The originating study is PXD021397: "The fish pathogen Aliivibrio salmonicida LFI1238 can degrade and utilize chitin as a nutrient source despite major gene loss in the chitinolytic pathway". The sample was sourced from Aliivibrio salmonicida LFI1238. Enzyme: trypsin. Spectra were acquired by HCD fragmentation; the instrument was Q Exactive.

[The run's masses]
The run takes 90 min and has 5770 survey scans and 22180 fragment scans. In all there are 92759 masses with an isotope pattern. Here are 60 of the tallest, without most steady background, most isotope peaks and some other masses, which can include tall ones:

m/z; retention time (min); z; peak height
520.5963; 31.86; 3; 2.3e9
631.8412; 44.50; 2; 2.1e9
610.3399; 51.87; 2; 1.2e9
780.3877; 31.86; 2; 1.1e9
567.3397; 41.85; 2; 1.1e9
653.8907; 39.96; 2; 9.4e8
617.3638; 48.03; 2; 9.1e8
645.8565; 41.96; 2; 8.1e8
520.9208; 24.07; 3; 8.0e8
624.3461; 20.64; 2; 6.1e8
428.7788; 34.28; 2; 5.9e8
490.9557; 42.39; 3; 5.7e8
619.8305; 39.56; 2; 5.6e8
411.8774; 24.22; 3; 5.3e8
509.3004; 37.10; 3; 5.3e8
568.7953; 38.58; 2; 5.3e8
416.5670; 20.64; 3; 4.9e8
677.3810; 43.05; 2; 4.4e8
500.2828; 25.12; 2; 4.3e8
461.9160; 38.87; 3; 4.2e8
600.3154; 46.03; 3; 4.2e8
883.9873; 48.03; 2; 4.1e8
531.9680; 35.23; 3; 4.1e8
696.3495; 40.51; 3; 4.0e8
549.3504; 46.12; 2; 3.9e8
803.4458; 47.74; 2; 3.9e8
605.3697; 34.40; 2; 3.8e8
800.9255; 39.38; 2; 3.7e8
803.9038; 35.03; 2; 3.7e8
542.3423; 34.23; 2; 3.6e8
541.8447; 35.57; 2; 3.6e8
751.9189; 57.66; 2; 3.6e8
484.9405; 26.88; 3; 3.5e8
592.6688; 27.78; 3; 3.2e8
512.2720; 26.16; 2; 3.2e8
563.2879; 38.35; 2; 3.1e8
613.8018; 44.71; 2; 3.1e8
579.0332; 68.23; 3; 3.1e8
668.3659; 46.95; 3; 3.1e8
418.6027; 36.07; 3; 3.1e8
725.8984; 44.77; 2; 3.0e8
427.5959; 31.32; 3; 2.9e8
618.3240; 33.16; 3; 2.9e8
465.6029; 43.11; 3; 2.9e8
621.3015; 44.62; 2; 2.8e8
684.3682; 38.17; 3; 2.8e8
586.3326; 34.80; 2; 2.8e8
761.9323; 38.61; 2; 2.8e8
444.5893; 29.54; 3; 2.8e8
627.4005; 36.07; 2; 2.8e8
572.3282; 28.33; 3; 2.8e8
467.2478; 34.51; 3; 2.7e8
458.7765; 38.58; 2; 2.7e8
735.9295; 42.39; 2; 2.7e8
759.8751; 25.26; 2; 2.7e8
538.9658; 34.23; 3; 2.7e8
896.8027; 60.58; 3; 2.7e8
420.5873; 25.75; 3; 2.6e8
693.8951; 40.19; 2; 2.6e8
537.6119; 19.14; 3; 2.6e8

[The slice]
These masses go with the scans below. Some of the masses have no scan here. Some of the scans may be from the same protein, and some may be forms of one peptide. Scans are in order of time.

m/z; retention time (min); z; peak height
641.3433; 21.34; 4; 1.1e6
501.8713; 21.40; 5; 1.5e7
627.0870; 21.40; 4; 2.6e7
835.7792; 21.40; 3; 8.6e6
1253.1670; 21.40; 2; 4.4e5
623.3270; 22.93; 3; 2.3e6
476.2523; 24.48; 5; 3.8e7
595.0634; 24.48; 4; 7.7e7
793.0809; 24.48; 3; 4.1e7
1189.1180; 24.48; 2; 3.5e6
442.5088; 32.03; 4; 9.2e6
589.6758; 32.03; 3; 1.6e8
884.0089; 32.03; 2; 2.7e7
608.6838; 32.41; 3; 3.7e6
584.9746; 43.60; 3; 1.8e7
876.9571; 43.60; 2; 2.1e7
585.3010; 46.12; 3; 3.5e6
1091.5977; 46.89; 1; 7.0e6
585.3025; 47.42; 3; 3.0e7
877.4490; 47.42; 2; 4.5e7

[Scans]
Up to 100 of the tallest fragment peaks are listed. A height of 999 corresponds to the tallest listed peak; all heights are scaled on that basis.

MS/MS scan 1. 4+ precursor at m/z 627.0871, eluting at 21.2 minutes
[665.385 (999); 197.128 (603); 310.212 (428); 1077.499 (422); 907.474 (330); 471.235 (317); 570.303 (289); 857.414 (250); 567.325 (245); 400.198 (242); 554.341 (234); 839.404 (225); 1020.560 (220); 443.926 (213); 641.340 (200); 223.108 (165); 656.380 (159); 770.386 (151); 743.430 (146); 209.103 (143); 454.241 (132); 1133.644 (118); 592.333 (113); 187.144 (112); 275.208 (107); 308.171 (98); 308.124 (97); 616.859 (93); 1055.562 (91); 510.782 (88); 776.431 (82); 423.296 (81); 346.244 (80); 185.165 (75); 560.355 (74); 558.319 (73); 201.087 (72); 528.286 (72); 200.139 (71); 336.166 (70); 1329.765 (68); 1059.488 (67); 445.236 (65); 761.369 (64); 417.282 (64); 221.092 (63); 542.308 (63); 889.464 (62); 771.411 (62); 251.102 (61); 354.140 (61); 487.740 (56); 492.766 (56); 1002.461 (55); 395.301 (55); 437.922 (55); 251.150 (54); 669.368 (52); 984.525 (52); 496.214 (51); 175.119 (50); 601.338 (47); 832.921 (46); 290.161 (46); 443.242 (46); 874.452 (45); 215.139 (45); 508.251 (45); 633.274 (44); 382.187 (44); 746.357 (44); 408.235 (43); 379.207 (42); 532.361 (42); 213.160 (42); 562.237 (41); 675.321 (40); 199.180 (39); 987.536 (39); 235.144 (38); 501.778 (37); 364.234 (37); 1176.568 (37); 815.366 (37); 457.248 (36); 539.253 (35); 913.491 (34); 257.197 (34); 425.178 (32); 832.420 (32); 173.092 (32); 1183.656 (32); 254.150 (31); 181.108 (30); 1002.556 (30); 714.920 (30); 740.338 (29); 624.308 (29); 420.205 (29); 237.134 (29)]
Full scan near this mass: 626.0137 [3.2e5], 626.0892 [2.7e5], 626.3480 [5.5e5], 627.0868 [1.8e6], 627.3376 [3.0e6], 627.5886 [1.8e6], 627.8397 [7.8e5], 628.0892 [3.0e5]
Leading candidate: YVHAVAESYGVPVILHTDHAAKK
Posterior probability: 0.99
Source protein: Fructose-bisphosphate aldolase (fbaA, B6EMW3)
Matched peaks: y12++ 665.385 | int. VP 197.128 | int. PVI 310.212 | b10 1077.499 | y8 907.474 | b4 471.235 | b5 570.303 | b8 857.414 | y10++ 567.325 | b3 400.198 | y5 554.341 | b8-H2O 839.404 | y9 1020.560 | y12+++ 443.926 | b6 641.340 | int. SY-CO 223.108 | y12-H2O++ 656.380 | b7 770.386 | y14++ 743.430 | int. HA 209.103 | y8++ 454.241 | y10 1133.644 | y2 275.208 | int. VHA 308.171 | int. SYG 308.124 | y11++ 616.859 | y9++ 510.782 | int. PVIL 423.296 | y3 346.244 | int. VI-CO 185.165 | int. PVILH 560.355 | y10-H2O++ 558.319 | int. AE 201.087 | int. AK 200.139 | y12 1329.765 | b10-H2O 1059.488 | y8-H2O++ 445.236 | y4 417.282 | int. YG 221.092 | a5 542.308 | y8-H2O 889.464 | int. SY 251.102 | int. HTD 354.140 | b9-H2O 1002.461 | int. LH 251.150 | y6 669.368 | a4 443.242 | b3-H2O 382.187 | int. HAAK 408.235 | int. HAVA 379.207 | int. VI 213.160 | a2 235.144 | y9-H2O++ 501.778 | int. ILH 364.234 | b11 1176.568 | b10++ 539.253 | y2-H2O 257.197 | int. TDHA 425.178 | int. AE-CO 173.092 | int. GVP 254.150 | int. HA-CO 181.108 | y9-H2O 1002.556 | y13++ 714.920 | b8-H2O++ 420.205 | int. VH 237.134

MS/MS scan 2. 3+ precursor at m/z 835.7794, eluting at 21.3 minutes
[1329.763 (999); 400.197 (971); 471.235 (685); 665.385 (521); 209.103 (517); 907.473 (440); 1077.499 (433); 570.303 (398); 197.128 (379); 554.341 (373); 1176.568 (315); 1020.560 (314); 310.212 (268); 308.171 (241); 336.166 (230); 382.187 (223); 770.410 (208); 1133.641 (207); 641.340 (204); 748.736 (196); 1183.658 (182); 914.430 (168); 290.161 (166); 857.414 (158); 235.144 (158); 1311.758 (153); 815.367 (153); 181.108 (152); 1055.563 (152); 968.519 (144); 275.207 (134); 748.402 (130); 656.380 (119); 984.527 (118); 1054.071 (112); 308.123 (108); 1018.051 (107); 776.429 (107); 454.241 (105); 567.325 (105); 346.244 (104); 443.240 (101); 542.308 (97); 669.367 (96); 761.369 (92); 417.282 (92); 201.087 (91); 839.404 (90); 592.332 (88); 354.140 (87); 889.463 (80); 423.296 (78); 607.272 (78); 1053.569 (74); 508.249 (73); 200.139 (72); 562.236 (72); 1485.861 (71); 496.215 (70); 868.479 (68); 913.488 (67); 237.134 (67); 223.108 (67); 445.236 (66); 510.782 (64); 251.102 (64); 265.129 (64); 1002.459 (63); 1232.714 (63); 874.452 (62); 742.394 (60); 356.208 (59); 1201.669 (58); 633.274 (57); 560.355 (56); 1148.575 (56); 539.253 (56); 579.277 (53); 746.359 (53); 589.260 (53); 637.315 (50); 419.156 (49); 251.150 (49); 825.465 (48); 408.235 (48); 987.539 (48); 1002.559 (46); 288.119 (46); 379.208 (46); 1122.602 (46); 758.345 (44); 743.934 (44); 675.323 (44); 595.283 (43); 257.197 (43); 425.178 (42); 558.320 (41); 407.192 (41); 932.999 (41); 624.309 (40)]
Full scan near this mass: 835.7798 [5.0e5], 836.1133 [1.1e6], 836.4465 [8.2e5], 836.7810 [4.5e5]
Same neutral mass as scan 1, at another charge and at about the same time. Shared peaks include that scan's y8, y8++, y9, y9++, y10, y10++, y12 and y12++.
Leading candidate: YVHAVAESYGVPVILHTDHAAKK
Posterior probability: 0.99
Source protein: Fructose-bisphosphate aldolase (fbaA, B6EMW3)
Matched peaks: y12 1329.763 | b3 400.197 | b4 471.235 | y12++ 665.385 | int. HA 209.103 | y8 907.473 | b10 1077.499 | b5 570.303 | int. VP 197.128 | y5 554.341 | b11 1176.568 | y9 1020.560 | int. PVI 310.212 | int. VHA 308.171 | b3-H2O 382.187 | y7 770.410 | y10 1133.641 | b6 641.340 | y21+++ isotope 748.736 | b8 857.414 | a2 235.144 | y12-H2O 1311.758 | int. HA-CO 181.108 | y18++ 968.519 | y2 275.207 | y21+++ 748.402 | y12-H2O++ 656.380 | y20++ isotope 1054.071 | int. SYG 308.123 | y19++ 1018.051 | y8++ 454.241 | y10++ 567.325 | y3 346.244 | a4 443.240 | a5 542.308 | y6 669.367 | y4 417.282 | int. AE 201.087 | b8-H2O 839.404 | int. HTD 354.140 | y8-H2O 889.463 | int. PVIL 423.296 | y20++ 1053.569 | int. AK 200.139 | y14 1485.861 | int. VH 237.134 | int. SY-CO 223.108 | y8-H2O++ 445.236 | y9++ 510.782 | int. SY 251.102 | b9-H2O 1002.459 | y11 1232.714 | int. PVILH 560.355 | a11 1148.575 | b10++ 539.253 | b12++ 637.315 | int. LH 251.150 | int. HAAK 408.235 | int. AES 288.119 | int. HAVA 379.208 | y2-H2O 257.197 | int. TDHA 425.178 | y10-H2O++ 558.320 | int. SYGV 407.192 | y17++ 932.999

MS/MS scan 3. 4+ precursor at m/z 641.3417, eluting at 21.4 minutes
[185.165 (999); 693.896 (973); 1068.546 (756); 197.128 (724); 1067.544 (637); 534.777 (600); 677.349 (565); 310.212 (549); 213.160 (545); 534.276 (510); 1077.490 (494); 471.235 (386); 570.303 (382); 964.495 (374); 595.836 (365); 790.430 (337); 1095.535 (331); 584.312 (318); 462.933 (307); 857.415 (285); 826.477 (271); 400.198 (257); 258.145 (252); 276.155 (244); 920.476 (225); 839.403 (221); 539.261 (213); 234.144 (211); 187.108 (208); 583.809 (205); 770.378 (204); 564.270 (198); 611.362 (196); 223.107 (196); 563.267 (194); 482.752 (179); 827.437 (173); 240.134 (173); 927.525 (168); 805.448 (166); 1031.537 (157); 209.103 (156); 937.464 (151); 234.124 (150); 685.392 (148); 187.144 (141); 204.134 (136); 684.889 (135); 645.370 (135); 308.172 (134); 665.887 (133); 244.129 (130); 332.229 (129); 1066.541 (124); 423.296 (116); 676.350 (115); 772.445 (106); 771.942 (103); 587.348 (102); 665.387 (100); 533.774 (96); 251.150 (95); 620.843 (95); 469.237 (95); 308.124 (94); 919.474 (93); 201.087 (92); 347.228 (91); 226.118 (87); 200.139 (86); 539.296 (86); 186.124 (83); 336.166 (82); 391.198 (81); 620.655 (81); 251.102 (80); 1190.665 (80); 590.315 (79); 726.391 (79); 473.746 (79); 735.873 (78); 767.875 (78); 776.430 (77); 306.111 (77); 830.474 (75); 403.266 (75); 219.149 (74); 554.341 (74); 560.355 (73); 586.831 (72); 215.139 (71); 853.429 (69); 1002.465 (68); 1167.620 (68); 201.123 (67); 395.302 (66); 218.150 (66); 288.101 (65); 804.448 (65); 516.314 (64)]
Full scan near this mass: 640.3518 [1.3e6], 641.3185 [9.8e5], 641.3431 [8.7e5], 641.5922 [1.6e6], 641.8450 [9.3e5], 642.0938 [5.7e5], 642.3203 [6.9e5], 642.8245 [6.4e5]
Against scan 1, the neutral mass is about 57.02 Da heavier. The peaks in common include that scan's b3, b4, b5, b7, b8 and b10. Shifted by that mass: that scan's y2 to 332.229, y3 to 403.266, y5 to 611.362, y6 to 726.391, y8 to 964.495.
Leading candidate: YVHAVAESYGVPVILHTDHAAKK(cam)
Posterior probability: 0.50
Other contenders: YVHAVAESYGVPVILHTDHAAK(cam)K (0.20)
Source protein: Fructose-bisphosphate aldolase (fbaA, B6EMW3), if the peptide is right
Matched peaks for the leading candidate: y12++ 693.896 | int. PVI 310.212 | b10 1077.490 | b4 471.235 | b5 570.303 | y8 964.495 | y10++ 595.836 | y12+++ 462.933 | b8 857.415 | b3 400.198 | b8-H2O 839.403 | y1-NH3 187.108 | b7 770.378 | y5 611.362 | y8++ 482.752 | y7 827.437 | y12-H2O++ isotope 685.392 | y1 204.134 | y12-H2O++ 684.889 | y11++ 645.370 | int. VHA 308.172 | y2 332.229 | int. PVIL 423.296 | y14++ isotope 772.445 | y14++ 771.942 | int. SYG 308.124 | y9++ 539.296 | y1-H2O 186.124 | y10 1190.665 | y6 726.391 | y8-H2O++ 473.746 | y3 403.266 | int. PVILH 560.355 | y10-H2O++ 586.831 | b9-H2O 1002.465

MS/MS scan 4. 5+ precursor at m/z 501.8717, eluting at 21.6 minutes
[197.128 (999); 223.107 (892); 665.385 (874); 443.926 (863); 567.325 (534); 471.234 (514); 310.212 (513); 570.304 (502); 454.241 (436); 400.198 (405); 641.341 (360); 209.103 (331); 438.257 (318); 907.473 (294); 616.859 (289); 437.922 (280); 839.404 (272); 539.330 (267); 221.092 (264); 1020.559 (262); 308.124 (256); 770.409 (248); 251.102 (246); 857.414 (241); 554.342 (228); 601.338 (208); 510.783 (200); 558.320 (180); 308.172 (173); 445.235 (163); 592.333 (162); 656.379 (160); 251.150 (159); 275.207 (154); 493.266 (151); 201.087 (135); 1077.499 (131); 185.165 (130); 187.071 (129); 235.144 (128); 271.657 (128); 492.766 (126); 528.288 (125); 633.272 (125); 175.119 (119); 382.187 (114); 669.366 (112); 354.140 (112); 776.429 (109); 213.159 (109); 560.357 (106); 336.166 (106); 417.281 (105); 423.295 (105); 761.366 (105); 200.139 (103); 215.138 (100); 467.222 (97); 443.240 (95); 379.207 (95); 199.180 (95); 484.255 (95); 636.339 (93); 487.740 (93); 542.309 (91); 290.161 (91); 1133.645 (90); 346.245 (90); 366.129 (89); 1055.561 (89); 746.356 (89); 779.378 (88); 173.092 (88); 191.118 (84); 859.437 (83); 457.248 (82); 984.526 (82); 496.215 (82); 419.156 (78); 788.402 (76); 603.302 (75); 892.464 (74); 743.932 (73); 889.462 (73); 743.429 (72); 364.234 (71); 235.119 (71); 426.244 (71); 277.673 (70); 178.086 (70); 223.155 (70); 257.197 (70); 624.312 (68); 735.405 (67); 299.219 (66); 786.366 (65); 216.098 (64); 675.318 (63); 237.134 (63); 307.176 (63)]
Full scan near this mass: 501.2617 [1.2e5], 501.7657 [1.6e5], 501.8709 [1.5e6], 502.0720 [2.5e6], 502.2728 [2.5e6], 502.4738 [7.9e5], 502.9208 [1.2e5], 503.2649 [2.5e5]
Same neutral mass as scan 1, in a different charge state and at about the same time. Shared peaks include scan 1's y9, y9++, y10, y10++, y11++, y12++, y12+++ and y14++.
Leading candidate: YVHAVAESYGVPVILHTDHAAKK
Posterior probability: 0.99
Source protein: Fructose-bisphosphate aldolase (fbaA, B6EMW3)
Matched peaks: int. VP 197.128 | int. SY-CO 223.107 | y12++ 665.385 | y12+++ 443.926 | y10++ 567.325 | b4 471.234 | int. PVI 310.212 | b5 570.304 | y8++ 454.241 | b3 400.198 | b6 641.341 | int. HA 209.103 | y8 907.473 | y11++ 616.859 | b8-H2O 839.404 | int. YG 221.092 | y9 1020.559 | int. SYG 308.124 | y7 770.409 | int. SY 251.102 | b8 857.414 | y5 554.342 | y9++ 510.783 | y10-H2O++ 558.320 | int. VHA 308.172 | y8-H2O++ 445.235 | y12-H2O++ 656.379 | int. LH 251.150 | y2 275.207 | int. AE 201.087 | b10 1077.499 | int. VI-CO 185.165 | a2 235.144 | b3-H2O 382.187 | y6 669.366 | int. HTD 354.140 | int. VI 213.159 | int. PVILH 560.357 | y4 417.281 | int. PVIL 423.295 | int. AK 200.139 | int. LHTD 467.222 | a4 443.240 | int. HAVA 379.207 | a5 542.309 | y10 1133.645 | y3 346.245 | int. AE-CO 173.092 | y14++ isotope 743.932 | y8-H2O 889.462 | y14++ 743.429 | int. ILH 364.234 | y5++ 277.673 | int. LH-CO 223.155 | y2-H2O 257.197 | int. VH 237.134

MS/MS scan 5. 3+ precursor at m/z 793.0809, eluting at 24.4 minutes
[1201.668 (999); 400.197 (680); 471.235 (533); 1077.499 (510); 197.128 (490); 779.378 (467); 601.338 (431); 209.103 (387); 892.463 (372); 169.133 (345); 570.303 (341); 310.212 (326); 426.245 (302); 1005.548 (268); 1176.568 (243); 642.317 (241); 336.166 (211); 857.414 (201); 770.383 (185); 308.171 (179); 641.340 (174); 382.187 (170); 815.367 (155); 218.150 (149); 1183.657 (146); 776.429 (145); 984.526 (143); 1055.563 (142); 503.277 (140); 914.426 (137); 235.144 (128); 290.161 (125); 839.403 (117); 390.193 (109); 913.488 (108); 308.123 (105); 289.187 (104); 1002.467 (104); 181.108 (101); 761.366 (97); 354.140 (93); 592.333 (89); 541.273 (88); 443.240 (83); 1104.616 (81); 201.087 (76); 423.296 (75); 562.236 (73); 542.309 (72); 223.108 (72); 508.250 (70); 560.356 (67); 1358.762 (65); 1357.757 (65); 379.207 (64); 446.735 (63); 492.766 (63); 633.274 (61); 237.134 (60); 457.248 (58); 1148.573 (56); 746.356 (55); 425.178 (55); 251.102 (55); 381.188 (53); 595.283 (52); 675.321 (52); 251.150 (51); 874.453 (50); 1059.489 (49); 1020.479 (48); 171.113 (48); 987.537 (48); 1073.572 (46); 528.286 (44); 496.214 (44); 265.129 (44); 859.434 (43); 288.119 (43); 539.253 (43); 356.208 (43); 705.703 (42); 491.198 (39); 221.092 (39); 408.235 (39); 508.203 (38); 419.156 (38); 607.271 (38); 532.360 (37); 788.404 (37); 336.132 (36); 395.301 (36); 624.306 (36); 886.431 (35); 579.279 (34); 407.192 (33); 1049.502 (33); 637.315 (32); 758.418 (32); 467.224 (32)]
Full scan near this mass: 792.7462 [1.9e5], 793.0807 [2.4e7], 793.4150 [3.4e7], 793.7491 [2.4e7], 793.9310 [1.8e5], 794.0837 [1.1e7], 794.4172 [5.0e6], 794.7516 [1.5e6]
Compared with scan 2, this peptide measures about 128.10 Da lighter. The peaks in common include that scan's b4, b5, b6, b8, b10, b10++, b11 and b12++. Moved by the same mass: scan 2's y3 to 218.150 (y2 here), y4 to 289.187 (y3 here), y5 to 426.245 (y4 here), y6 to 541.273 (y5 here), y7 to 642.317 (y6 here).
Leading candidate: YVHAVAESYGVPVILHTDHAAK
Posterior probability: 0.99
Source protein: Fructose-bisphosphate aldolase (fbaA, B6EMW3)
Matched peaks: y11 1201.668 | b3 400.197 | b4 471.235 | b10 1077.499 | int. VP 197.128 | y7 779.378 | y11++ 601.338 | int. HA 209.103 | y8 892.463 | int. VP-CO 169.133 | b5 570.303 | int. PVI 310.212 | y4 426.245 | y9 1005.548 | b11 1176.568 | y6 642.317 | b8 857.414 | b7 770.383 | int. VHA 308.171 | b6 641.340 | b3-H2O 382.187 | y2 218.150 | y11-H2O 1183.657 | y9++ 503.277 | a2 235.144 | b8-H2O 839.403 | y7++ 390.193 | int. SYG 308.123 | y3 289.187 | b9-H2O 1002.467 | int. HA-CO 181.108 | y7-H2O 761.366 | int. HTD 354.140 | y11-H2O++ 592.333 | y5 541.273 | a4 443.240 | y10 1104.616 | int. AE 201.087 | int. PVIL 423.296 | a5 542.309 | int. SY-CO 223.108 | int. PVILH 560.356 | y13 isotope 1358.762 | y13 1357.757 | int. HAVA 379.207 | y8++ 446.735 | int. VH 237.134 | a11 1148.573 | int. TDHA 425.178 | int. SY 251.102 | y7-H2O++ 381.188 | int. LH 251.150 | y8-H2O 874.453 | b10-H2O 1059.489 | b9 1020.479 | int. AV 171.113 | y9-H2O 987.537 | int. AES 288.119 | b10++ 539.253 | y20+++ 705.703 | int. HTDH 491.198 | int. YG 221.092 | y4-H2O 408.235 | int. HTD-H2O 336.132 | y6-H2O 624.306 | int. SYGV 407.192 | a10 1049.502 | b12++ 637.315 | int. LHTD 467.224

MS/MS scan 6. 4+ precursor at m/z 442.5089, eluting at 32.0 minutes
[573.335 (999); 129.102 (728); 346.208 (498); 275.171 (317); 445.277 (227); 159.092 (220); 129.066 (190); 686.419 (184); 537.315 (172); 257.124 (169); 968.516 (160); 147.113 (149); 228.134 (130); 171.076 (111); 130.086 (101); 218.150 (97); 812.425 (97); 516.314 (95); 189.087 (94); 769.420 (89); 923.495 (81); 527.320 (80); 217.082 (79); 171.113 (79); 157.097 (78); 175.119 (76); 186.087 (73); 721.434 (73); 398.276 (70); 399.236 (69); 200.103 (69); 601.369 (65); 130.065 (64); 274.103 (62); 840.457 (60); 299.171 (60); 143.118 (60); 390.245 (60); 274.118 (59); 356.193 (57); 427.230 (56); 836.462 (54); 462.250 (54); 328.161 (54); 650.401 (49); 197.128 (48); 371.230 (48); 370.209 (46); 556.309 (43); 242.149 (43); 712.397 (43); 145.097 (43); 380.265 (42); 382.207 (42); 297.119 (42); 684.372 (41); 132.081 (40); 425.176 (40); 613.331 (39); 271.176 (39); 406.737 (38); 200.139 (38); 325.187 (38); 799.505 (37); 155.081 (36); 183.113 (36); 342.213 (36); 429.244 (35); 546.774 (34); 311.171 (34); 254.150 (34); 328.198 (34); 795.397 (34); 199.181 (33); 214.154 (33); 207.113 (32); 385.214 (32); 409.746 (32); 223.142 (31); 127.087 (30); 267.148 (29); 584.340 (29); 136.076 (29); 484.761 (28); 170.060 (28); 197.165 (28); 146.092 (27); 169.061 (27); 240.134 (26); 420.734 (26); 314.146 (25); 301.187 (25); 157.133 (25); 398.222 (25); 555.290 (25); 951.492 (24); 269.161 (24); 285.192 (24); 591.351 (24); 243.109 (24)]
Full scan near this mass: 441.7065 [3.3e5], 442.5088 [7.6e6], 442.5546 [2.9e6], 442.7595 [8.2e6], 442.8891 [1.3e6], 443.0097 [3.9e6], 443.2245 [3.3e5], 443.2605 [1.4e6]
Leading candidate: GVKLEGQGAQILGAVAGAK
Posterior probability: 0.99
Source protein: Fructose-bisphosphate aldolase (fbaA, B6EMW3)
Matched peaks: y7 573.335 | a2 129.102 | y4 346.208 | y3 275.171 | y5 445.277 | int. GA 129.066 | y8 686.419 | int. QGA 257.124 | b10 968.516 | y1 147.113 | int. GAV 228.134 | y1-NH3 130.086 | y2 218.150 | y6 516.314 | b8 769.420 | b5 527.320 | int. LG 171.113 | b2 157.097 | int. GQ 186.087 | b4 398.276 | int. AQ 200.103 | b9 840.457 | int. GAVA 299.171 | int. LG-CO 143.118 | int. KLE 371.230 | int. GAQI 370.209 | y7-NH3 556.309 | int. QI 242.149 | b7 712.397 | b4-H2O 380.265 | y2-H2O 200.139 | y9 799.505 | y4-H2O 328.198 | int. QI-CO 214.154 | b8++ 385.214 | y5++ 223.142 | b6 584.340 | b10++ 484.761 | b9++ 420.734 | int. GQGA 314.146 | b10-NH3 951.492 | b3 285.192 | int. GQG 243.109
Another precursor seems to contribute: TDWSDAIFSKR (3+, m/z 442.56): y1 175.119 | b2 217.082 | y3 390.245 | y4 537.315 | y5 650.401 | y6 721.434 | y7 836.462 | y8 923.495

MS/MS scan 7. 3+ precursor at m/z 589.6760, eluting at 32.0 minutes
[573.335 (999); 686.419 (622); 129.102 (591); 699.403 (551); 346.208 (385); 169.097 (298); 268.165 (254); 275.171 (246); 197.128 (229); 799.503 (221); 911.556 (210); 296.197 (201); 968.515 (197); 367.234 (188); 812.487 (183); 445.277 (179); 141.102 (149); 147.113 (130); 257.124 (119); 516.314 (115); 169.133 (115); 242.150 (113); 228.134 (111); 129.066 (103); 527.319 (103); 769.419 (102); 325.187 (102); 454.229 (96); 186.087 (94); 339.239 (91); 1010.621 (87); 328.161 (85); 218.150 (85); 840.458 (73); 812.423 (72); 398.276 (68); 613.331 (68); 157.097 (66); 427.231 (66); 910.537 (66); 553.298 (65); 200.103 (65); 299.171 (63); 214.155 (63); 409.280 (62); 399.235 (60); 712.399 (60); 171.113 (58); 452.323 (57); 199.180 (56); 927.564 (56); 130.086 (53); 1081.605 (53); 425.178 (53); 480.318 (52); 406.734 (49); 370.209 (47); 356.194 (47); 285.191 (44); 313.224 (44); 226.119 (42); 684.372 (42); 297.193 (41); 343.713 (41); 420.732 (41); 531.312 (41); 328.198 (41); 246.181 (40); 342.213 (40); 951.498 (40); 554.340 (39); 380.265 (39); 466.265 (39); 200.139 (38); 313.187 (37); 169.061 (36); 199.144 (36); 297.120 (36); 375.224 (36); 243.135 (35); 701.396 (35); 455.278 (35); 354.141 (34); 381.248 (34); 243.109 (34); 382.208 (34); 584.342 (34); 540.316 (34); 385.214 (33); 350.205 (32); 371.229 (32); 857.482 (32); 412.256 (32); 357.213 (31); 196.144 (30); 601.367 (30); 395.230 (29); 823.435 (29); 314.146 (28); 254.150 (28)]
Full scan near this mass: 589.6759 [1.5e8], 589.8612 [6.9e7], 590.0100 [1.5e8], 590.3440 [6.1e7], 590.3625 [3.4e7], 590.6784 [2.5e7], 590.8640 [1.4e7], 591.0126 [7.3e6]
Same neutral mass as scan 6, in a different charge state and at about the same time. Recurring here: scan 6's y2, y3, y4, y5, y6, y7, y8 and y9.
Leading candidate: GVKLEGQGAQILGAVAGAK
Posterior probability: 0.99
Source protein: Fructose-bisphosphate aldolase (fbaA, B6EMW3)
Matched peaks: y7 573.335 | y8 686.419 | a2 129.102 | y4 346.208 | b3-NH3 268.165 | y3 275.171 | y9 799.503 | b10 968.515 | y5 445.277 | y1 147.113 | int. QGA 257.124 | y6 516.314 | int. QI 242.150 | int. GAV 228.134 | int. GA 129.066 | b5 527.319 | b8 769.419 | int. GQ 186.087 | y2 218.150 | b9 840.458 | b4 398.276 | b2 157.097 | y10-NH3 910.537 | int. AQ 200.103 | int. GAVA 299.171 | int. QI-CO 214.155 | b7 712.399 | int. LG 171.113 | y10 927.564 | y1-NH3 130.086 | b11 1081.605 | int. GAQI 370.209 | b3 285.191 | y8++ 343.713 | b9++ 420.732 | y4-H2O 328.198 | b10-NH3 951.498 | b4-H2O 380.265 | y2-H2O 200.139 | int. AQI 313.187 | int. LE 243.135 | b4-NH3 381.248 | int. GQG 243.109 | b6 584.342 | b8++ 385.214 | int. KLE 371.229 | int. QILG 412.256 | b9-NH3 823.435 | int. GQGA 314.146
Another precursor seems to contribute: APVVLPAGVEVK (2+, m/z 589.86): b2 169.097 | y2 246.181 | b4 367.234 | y3 375.224 | b5 480.318 | y5 531.312 | y7 699.403 | y8 812.487 | y9 911.556 | y10 1010.621

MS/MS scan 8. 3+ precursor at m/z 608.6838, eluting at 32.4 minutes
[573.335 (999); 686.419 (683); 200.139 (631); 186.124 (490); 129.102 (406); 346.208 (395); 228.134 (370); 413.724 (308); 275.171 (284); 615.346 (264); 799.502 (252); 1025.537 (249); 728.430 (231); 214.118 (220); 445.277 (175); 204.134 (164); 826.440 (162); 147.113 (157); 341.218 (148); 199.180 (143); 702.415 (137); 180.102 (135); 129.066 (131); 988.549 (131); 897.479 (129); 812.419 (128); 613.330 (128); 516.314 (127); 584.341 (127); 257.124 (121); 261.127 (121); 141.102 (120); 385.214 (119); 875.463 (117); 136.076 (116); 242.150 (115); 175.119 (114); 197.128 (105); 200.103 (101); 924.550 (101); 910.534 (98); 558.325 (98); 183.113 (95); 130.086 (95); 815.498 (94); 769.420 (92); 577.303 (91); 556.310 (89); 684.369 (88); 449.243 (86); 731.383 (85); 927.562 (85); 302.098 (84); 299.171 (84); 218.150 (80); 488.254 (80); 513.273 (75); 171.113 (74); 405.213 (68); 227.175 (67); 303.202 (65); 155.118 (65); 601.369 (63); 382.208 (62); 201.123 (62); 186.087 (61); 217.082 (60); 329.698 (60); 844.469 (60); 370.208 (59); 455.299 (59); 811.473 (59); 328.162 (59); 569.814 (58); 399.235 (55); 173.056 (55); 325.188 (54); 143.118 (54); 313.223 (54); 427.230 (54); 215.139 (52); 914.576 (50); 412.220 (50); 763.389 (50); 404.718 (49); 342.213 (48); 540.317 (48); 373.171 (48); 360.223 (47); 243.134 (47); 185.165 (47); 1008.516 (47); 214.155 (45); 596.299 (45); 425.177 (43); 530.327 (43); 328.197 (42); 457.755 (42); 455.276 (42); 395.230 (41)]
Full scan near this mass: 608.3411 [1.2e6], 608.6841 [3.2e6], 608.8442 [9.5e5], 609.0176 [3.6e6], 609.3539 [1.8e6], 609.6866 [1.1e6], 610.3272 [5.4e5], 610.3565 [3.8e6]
Compared with scan 6, this peptide measures about 57.02 Da heavier. Recurring here: scan 6's y2, y3, y4, y5, y6, y7, y8 and y9. Shifted by that mass: scan 6's b2 to 214.118, b3 to 342.213, b4 to 455.299, b5 to 584.341, b7 to 769.420.
Leading candidate: (cam)-GVKLEGQGAQILGAVAGAK
Posterior probability: 0.55
Other contenders: GVK(cam)LEGQGAQILGAVAGAK (0.05)
Source protein: Fructose-bisphosphate aldolase (fbaA, B6EMW3), if the peptide is right
Matched peaks for the leading candidate: y7 573.335 | y8 686.419 | y2-H2O 200.139 | a2 186.124 | y1-H2O 129.102 | y4 346.208 | int. GAV 228.134 | b8++ 413.724 | y3 275.171 | y9 799.502 | b10 1025.537 | b2 214.118 | y5 445.277 | b8 826.440 | y1 147.113 | int. LGAV 341.218 | int. IL-CO 199.180 | int. GA 129.066 | b9 897.479 | y6 516.314 | b5 584.341 | int. QGA 257.124 | b7++ 385.214 | int. QI 242.150 | int. AQ 200.103 | y10-NH3 910.534 | y1-NH3 130.086 | b7 769.420 | y7-NH3 556.310 | b9++ 449.243 | y10 927.562 | int. GAVA 299.171 | y2 218.150 | b10++ 513.273 | int. LG 171.113 | b8-NH3++ 405.213 | int. IL 227.175 | y2-NH3 201.123 | int. GQ 186.087 | int. GAQI 370.208 | b4 455.299 | b11++ 569.814 | b3-NH3 325.188 | int. LG-CO 143.118 | int. LE-CO 215.139 | b8-H2O++ 404.718 | b3 342.213 | int. LE 243.134 | b10-NH3 1008.516 | int. QI-CO 214.155 | y4-H2O 328.197

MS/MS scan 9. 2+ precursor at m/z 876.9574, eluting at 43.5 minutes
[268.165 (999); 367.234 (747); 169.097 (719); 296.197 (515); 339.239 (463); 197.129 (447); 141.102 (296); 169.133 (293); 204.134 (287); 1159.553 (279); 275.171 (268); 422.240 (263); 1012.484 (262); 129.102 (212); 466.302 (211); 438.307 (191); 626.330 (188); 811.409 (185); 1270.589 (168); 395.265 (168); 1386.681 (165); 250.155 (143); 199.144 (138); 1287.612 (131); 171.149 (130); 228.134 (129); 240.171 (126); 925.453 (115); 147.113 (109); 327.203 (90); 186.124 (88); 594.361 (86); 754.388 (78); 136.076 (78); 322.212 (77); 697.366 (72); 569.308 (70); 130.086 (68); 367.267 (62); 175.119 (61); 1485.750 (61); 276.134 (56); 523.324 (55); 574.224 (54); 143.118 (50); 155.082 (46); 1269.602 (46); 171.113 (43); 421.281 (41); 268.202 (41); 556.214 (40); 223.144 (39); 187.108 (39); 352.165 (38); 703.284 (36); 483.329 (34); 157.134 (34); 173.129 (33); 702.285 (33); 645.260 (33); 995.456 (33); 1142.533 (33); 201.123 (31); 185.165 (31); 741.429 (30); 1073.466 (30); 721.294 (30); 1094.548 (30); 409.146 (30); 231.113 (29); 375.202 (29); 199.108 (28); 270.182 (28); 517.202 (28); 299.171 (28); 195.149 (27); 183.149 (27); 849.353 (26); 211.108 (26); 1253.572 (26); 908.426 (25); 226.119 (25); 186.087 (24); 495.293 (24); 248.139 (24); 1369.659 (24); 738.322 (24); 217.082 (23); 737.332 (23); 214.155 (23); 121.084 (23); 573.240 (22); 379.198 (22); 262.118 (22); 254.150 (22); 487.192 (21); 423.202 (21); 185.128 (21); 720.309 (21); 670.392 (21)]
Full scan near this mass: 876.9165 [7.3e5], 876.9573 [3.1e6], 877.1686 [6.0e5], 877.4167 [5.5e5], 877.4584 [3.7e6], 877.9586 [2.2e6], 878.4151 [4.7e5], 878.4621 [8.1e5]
Leading candidate: APVVVQFSNGGAGFFAGK
Posterior probability: 0.99
Source protein: Fructose-bisphosphate aldolase (fbaA, B6EMW3)
Matched peaks: b3 268.165 | b4 367.234 | b2 169.097 | int. PVV 296.197 | a4 339.239 | int. PV 197.129 | a2 141.102 | int. PV-CO 169.133 | y2 204.134 | y12 1159.553 | y3 275.171 | y4 422.240 | y11 1012.484 | y1-H2O 129.102 | b5 466.302 | a5 438.307 | y6 626.330 | y9 811.409 | y13-NH3 1270.589 | int. PVVV 395.265 | y14 1386.681 | b3-H2O 250.155 | int. VV 199.144 | y13 1287.612 | int. VV-CO 171.149 | int. VQ 228.134 | a3 240.171 | y10 925.453 | y1 147.113 | int. VVQ 327.203 | y2-H2O 186.124 | b6 594.361 | y8 754.388 | y7 697.366 | y5 569.308 | y1-NH3 130.086 | y15 1485.750 | int. QF 276.134 | int. PVVVQ 523.324 | y13-H2O 1269.602 | y2-NH3 187.108 | int. GFF 352.165 | y11-NH3 995.456 | y12-NH3 1142.533 | b7 741.429 | int. VQF 375.202 | y10-NH3 908.426 | int. GGA 186.087 | int. QF-CO 248.139 | y14-NH3 1369.659 | int. AGFF 423.202 | int. PVVVQF 670.392

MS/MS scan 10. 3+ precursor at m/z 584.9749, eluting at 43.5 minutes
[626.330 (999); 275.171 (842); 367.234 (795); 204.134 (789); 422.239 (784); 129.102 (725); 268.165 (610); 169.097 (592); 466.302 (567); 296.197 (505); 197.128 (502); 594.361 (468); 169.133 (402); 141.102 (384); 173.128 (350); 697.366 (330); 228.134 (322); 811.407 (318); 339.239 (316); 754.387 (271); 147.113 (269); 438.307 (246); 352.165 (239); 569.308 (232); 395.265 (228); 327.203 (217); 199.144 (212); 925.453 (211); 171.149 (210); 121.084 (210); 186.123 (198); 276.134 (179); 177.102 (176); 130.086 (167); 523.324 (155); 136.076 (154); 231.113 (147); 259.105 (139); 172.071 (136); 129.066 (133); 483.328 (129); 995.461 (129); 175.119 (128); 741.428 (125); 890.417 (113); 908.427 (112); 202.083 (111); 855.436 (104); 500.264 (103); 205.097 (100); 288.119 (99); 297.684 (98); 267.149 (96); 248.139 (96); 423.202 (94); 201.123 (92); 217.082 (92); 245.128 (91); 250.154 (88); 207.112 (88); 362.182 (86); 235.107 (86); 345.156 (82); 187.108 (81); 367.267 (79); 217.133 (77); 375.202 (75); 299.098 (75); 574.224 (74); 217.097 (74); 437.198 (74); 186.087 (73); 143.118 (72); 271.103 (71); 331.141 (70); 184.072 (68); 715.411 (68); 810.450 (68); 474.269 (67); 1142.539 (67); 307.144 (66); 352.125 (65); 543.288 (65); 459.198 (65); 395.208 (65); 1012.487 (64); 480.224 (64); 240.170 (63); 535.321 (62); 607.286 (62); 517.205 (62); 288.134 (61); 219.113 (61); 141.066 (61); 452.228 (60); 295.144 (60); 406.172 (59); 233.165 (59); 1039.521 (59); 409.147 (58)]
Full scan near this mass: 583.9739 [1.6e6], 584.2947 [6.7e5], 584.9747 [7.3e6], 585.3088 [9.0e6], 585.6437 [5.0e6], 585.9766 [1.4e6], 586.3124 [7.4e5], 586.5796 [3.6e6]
Same neutral mass as scan 9, at another charge and at about the same time. The peaks in common include that scan's y4, y5, y6, y7, y8, y9, y10 and y11.
Leading candidate: APVVVQFSNGGAGFFAGK
Posterior probability: 0.99
Source protein: Fructose-bisphosphate aldolase (fbaA, B6EMW3)
Matched peaks: y6 626.330 | y3 275.171 | b4 367.234 | y2 204.134 | y4 422.239 | y1-H2O 129.102 | b3 268.165 | b2 169.097 | b5 466.302 | int. PVV 296.197 | int. PV 197.128 | b6 594.361 | int. PV-CO 169.133 | a2 141.102 | y7 697.366 | int. VQ 228.134 | y9 811.407 | a4 339.239 | y8 754.387 | y1 147.113 | a5 438.307 | int. GFF 352.165 | y5 569.308 | int. PVVV 395.265 | int. VVQ 327.203 | int. VV 199.144 | y10 925.453 | int. VV-CO 171.149 | y2-H2O 186.123 | int. QF 276.134 | int. GF-CO 177.102 | y1-NH3 130.086 | int. PVVVQ 523.324 | int. SNG 259.105 | int. NG 172.071 | int. GA 129.066 | y11-NH3 995.461 | b7 741.428 | y10-NH3 908.427 | int. SN 202.083 | int. GF 205.097 | int. FF-CO 267.149 | int. QF-CO 248.139 | int. AGFF 423.202 | b3-H2O 250.154 | int. FS-CO 207.112 | int. FS 235.107 | y2-NH3 187.108 | int. VQF 375.202 | int. FS-H2O 217.097 | int. GGA 186.087 | int. SN-H2O 184.072 | b8-H2O 810.450 | int. VVQF 474.269 | y11 1012.487 | a3 240.170 | int. FA 219.113 | int. FF 295.144 | int. FSNG 406.172 | b11-NH3 1039.521

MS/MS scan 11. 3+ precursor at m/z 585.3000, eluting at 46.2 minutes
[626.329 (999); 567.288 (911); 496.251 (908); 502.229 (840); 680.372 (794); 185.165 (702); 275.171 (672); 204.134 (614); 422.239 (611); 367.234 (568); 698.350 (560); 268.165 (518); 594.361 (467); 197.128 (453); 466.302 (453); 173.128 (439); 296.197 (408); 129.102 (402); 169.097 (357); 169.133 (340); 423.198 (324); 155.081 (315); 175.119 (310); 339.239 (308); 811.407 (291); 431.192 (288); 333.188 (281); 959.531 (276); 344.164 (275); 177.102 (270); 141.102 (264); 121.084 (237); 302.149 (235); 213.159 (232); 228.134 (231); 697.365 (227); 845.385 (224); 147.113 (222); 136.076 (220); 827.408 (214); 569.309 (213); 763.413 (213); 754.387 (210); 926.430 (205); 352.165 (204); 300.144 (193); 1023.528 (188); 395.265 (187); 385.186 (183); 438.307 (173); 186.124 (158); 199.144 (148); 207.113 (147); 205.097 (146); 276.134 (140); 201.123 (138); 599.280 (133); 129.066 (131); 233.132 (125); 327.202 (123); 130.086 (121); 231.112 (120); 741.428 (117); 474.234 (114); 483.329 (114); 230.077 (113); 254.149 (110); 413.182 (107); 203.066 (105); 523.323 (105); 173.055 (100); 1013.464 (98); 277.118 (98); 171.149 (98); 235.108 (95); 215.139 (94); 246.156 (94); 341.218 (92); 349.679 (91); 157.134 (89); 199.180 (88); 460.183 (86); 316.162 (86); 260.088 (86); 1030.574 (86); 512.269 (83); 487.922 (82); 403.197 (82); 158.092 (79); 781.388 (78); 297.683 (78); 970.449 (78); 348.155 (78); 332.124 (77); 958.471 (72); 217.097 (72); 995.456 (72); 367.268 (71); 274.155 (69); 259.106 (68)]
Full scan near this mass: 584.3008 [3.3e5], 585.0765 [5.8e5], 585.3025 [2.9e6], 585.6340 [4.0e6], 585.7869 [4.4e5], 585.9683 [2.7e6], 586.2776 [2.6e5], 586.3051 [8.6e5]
Relative to scan 10, this peptide measures about 0.98 Da heavier. Recurring here: scan 10's y2, y3, y4, y5, y6, y7, y8 and y9. Moved by the same mass: scan 10's y10 to 926.430, y11 to 1013.464.
Leading candidate: APVVVQFSN(deam)GGAGFFAGK
Posterior probability: 0.99
Source protein: Fructose-bisphosphate aldolase (fbaA, B6EMW3)
Matched peaks: y6 626.329 | y15+++ 496.251 | y3 275.171 | y2 204.134 | y4 422.239 | b4 367.234 | b3 268.165 | b6 594.361 | b5 466.302 | int. PVV 296.197 | y1-H2O 129.102 | b2 169.097 | a4 339.239 | y9 811.407 | a2 141.102 | y7 697.365 | y1 147.113 | y5 569.309 | y8 754.387 | y10 926.430 | int. GFF 352.165 | int. PVVV 395.265 | a5 438.307 | y2-H2O 186.124 | int. AGF 276.134 | int. VVQ 327.202 | y1-NH3 130.086 | b7 741.428 | int. N(deam)GG 230.077 | int. PVVVQ 523.323 | y11 1013.464 | int. SN(deam)G 260.088 | y11-H2O 995.456

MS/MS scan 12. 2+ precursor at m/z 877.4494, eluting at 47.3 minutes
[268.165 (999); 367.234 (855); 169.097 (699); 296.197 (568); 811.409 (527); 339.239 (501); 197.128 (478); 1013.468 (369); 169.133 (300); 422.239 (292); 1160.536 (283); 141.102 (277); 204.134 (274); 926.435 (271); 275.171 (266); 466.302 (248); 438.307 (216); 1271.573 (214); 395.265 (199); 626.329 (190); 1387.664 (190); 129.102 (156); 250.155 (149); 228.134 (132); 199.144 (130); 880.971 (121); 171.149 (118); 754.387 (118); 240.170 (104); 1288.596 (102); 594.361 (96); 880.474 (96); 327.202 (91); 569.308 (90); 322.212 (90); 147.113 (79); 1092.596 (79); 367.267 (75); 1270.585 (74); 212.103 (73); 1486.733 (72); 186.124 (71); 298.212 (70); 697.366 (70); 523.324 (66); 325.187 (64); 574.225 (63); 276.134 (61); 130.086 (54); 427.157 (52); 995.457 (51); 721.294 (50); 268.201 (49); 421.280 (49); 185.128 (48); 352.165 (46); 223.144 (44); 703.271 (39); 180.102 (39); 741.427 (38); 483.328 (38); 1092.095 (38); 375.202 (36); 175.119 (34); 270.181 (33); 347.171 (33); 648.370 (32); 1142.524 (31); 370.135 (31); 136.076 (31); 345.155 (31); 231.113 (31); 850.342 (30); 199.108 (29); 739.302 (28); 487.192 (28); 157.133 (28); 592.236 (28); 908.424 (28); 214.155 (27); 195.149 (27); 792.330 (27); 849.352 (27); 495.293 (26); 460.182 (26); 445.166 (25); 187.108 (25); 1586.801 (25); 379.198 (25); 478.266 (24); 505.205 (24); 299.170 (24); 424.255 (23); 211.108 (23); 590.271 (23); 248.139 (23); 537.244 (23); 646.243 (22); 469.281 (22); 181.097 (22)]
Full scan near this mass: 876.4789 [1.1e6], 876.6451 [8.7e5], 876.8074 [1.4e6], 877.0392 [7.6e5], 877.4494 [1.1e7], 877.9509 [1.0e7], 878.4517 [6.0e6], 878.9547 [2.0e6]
Same neutral mass as scan 11, at another charge. Recurring here: scan 11's y4, y5, y6, y7, y8, y9, y10 and y11.
Leading candidate: APVVVQFSN(deam)GGAGFFAGK
Posterior probability: 0.99
Source protein: Fructose-bisphosphate aldolase (fbaA, B6EMW3)
Matched peaks: b3 268.165 | b4 367.234 | b2 169.097 | int. PVV 296.197 | y9 811.409 | a4 339.239 | int. PV 197.128 | y11 1013.468 | int. PV-CO 169.133 | y4 422.239 | y12 1160.536 | a2 141.102 | y2 204.134 | y10 926.435 | y3 275.171 | b5 466.302 | a5 438.307 | y13-NH3 1271.573 | int. PVVV 395.265 | y6 626.329 | y14 1387.664 | y1-H2O 129.102 | b3-H2O 250.155 | int. VQ 228.134 | int. VV 199.144 | int. VV-CO 171.149 | y8 754.387 | a3 240.170 | y13 1288.596 | b6 594.361 | int. VVQ 327.202 | y5 569.308 | y1 147.113 | y13-H2O 1270.585 | y15 1486.733 | y2-H2O 186.124 | int. VVV 298.212 | y7 697.366 | int. PVVVQ 523.324 | int. QF 276.134 | y1-NH3 130.086 | y11-H2O 995.457 | int. GFF 352.165 | b7 741.427 | int. VQF 375.202 | y12-H2O 1142.524 | y2-NH3 187.108 | int. QF-CO 248.139

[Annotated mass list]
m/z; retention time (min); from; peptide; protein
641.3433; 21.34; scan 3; YVHAVAESYGVPVILHTDHAAKK(cam) (uncertain); fbaA, if the peptide is right
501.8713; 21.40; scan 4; YVHAVAESYGVPVILHTDHAAKK; fbaA
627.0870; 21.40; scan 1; YVHAVAESYGVPVILHTDHAAKK; fbaA
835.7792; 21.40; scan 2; YVHAVAESYGVPVILHTDHAAKK; fbaA
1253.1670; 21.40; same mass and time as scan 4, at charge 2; YVHAVAESYGVPVILHTDHAAKK; fbaA
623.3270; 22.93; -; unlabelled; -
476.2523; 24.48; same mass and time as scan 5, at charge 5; YVHAVAESYGVPVILHTDHAAK; fbaA
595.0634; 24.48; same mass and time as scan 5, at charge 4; YVHAVAESYGVPVILHTDHAAK; fbaA
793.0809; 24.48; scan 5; YVHAVAESYGVPVILHTDHAAK; fbaA
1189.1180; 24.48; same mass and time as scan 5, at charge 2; YVHAVAESYGVPVILHTDHAAK; fbaA
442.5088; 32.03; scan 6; GVKLEGQGAQILGAVAGAK; fbaA
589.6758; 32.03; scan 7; GVKLEGQGAQILGAVAGAK; fbaA
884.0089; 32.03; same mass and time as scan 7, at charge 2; GVKLEGQGAQILGAVAGAK; fbaA
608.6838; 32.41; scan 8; (cam)-GVKLEGQGAQILGAVAGAK (uncertain); fbaA, if the peptide is right
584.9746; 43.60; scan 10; APVVVQFSNGGAGFFAGK; fbaA
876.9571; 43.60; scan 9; APVVVQFSNGGAGFFAGK; fbaA
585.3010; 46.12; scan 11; APVVVQFSN(deam)GGAGFFAGK; fbaA
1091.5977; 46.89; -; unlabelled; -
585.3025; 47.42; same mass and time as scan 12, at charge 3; APVVVQFSN(deam)GGAGFFAGK; fbaA
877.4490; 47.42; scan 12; APVVVQFSN(deam)GGAGFFAGK; fbaA

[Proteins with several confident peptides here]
- Scans 1, 2, 4, 5, 6, 7, 9, 10, 11 and 12: 4 peptides of Fructose-bisphosphate aldolase (fbaA, B6EMW3). These scans cover residues 55-114 of its 358 residues. Scans 3 and 8 may belong here too.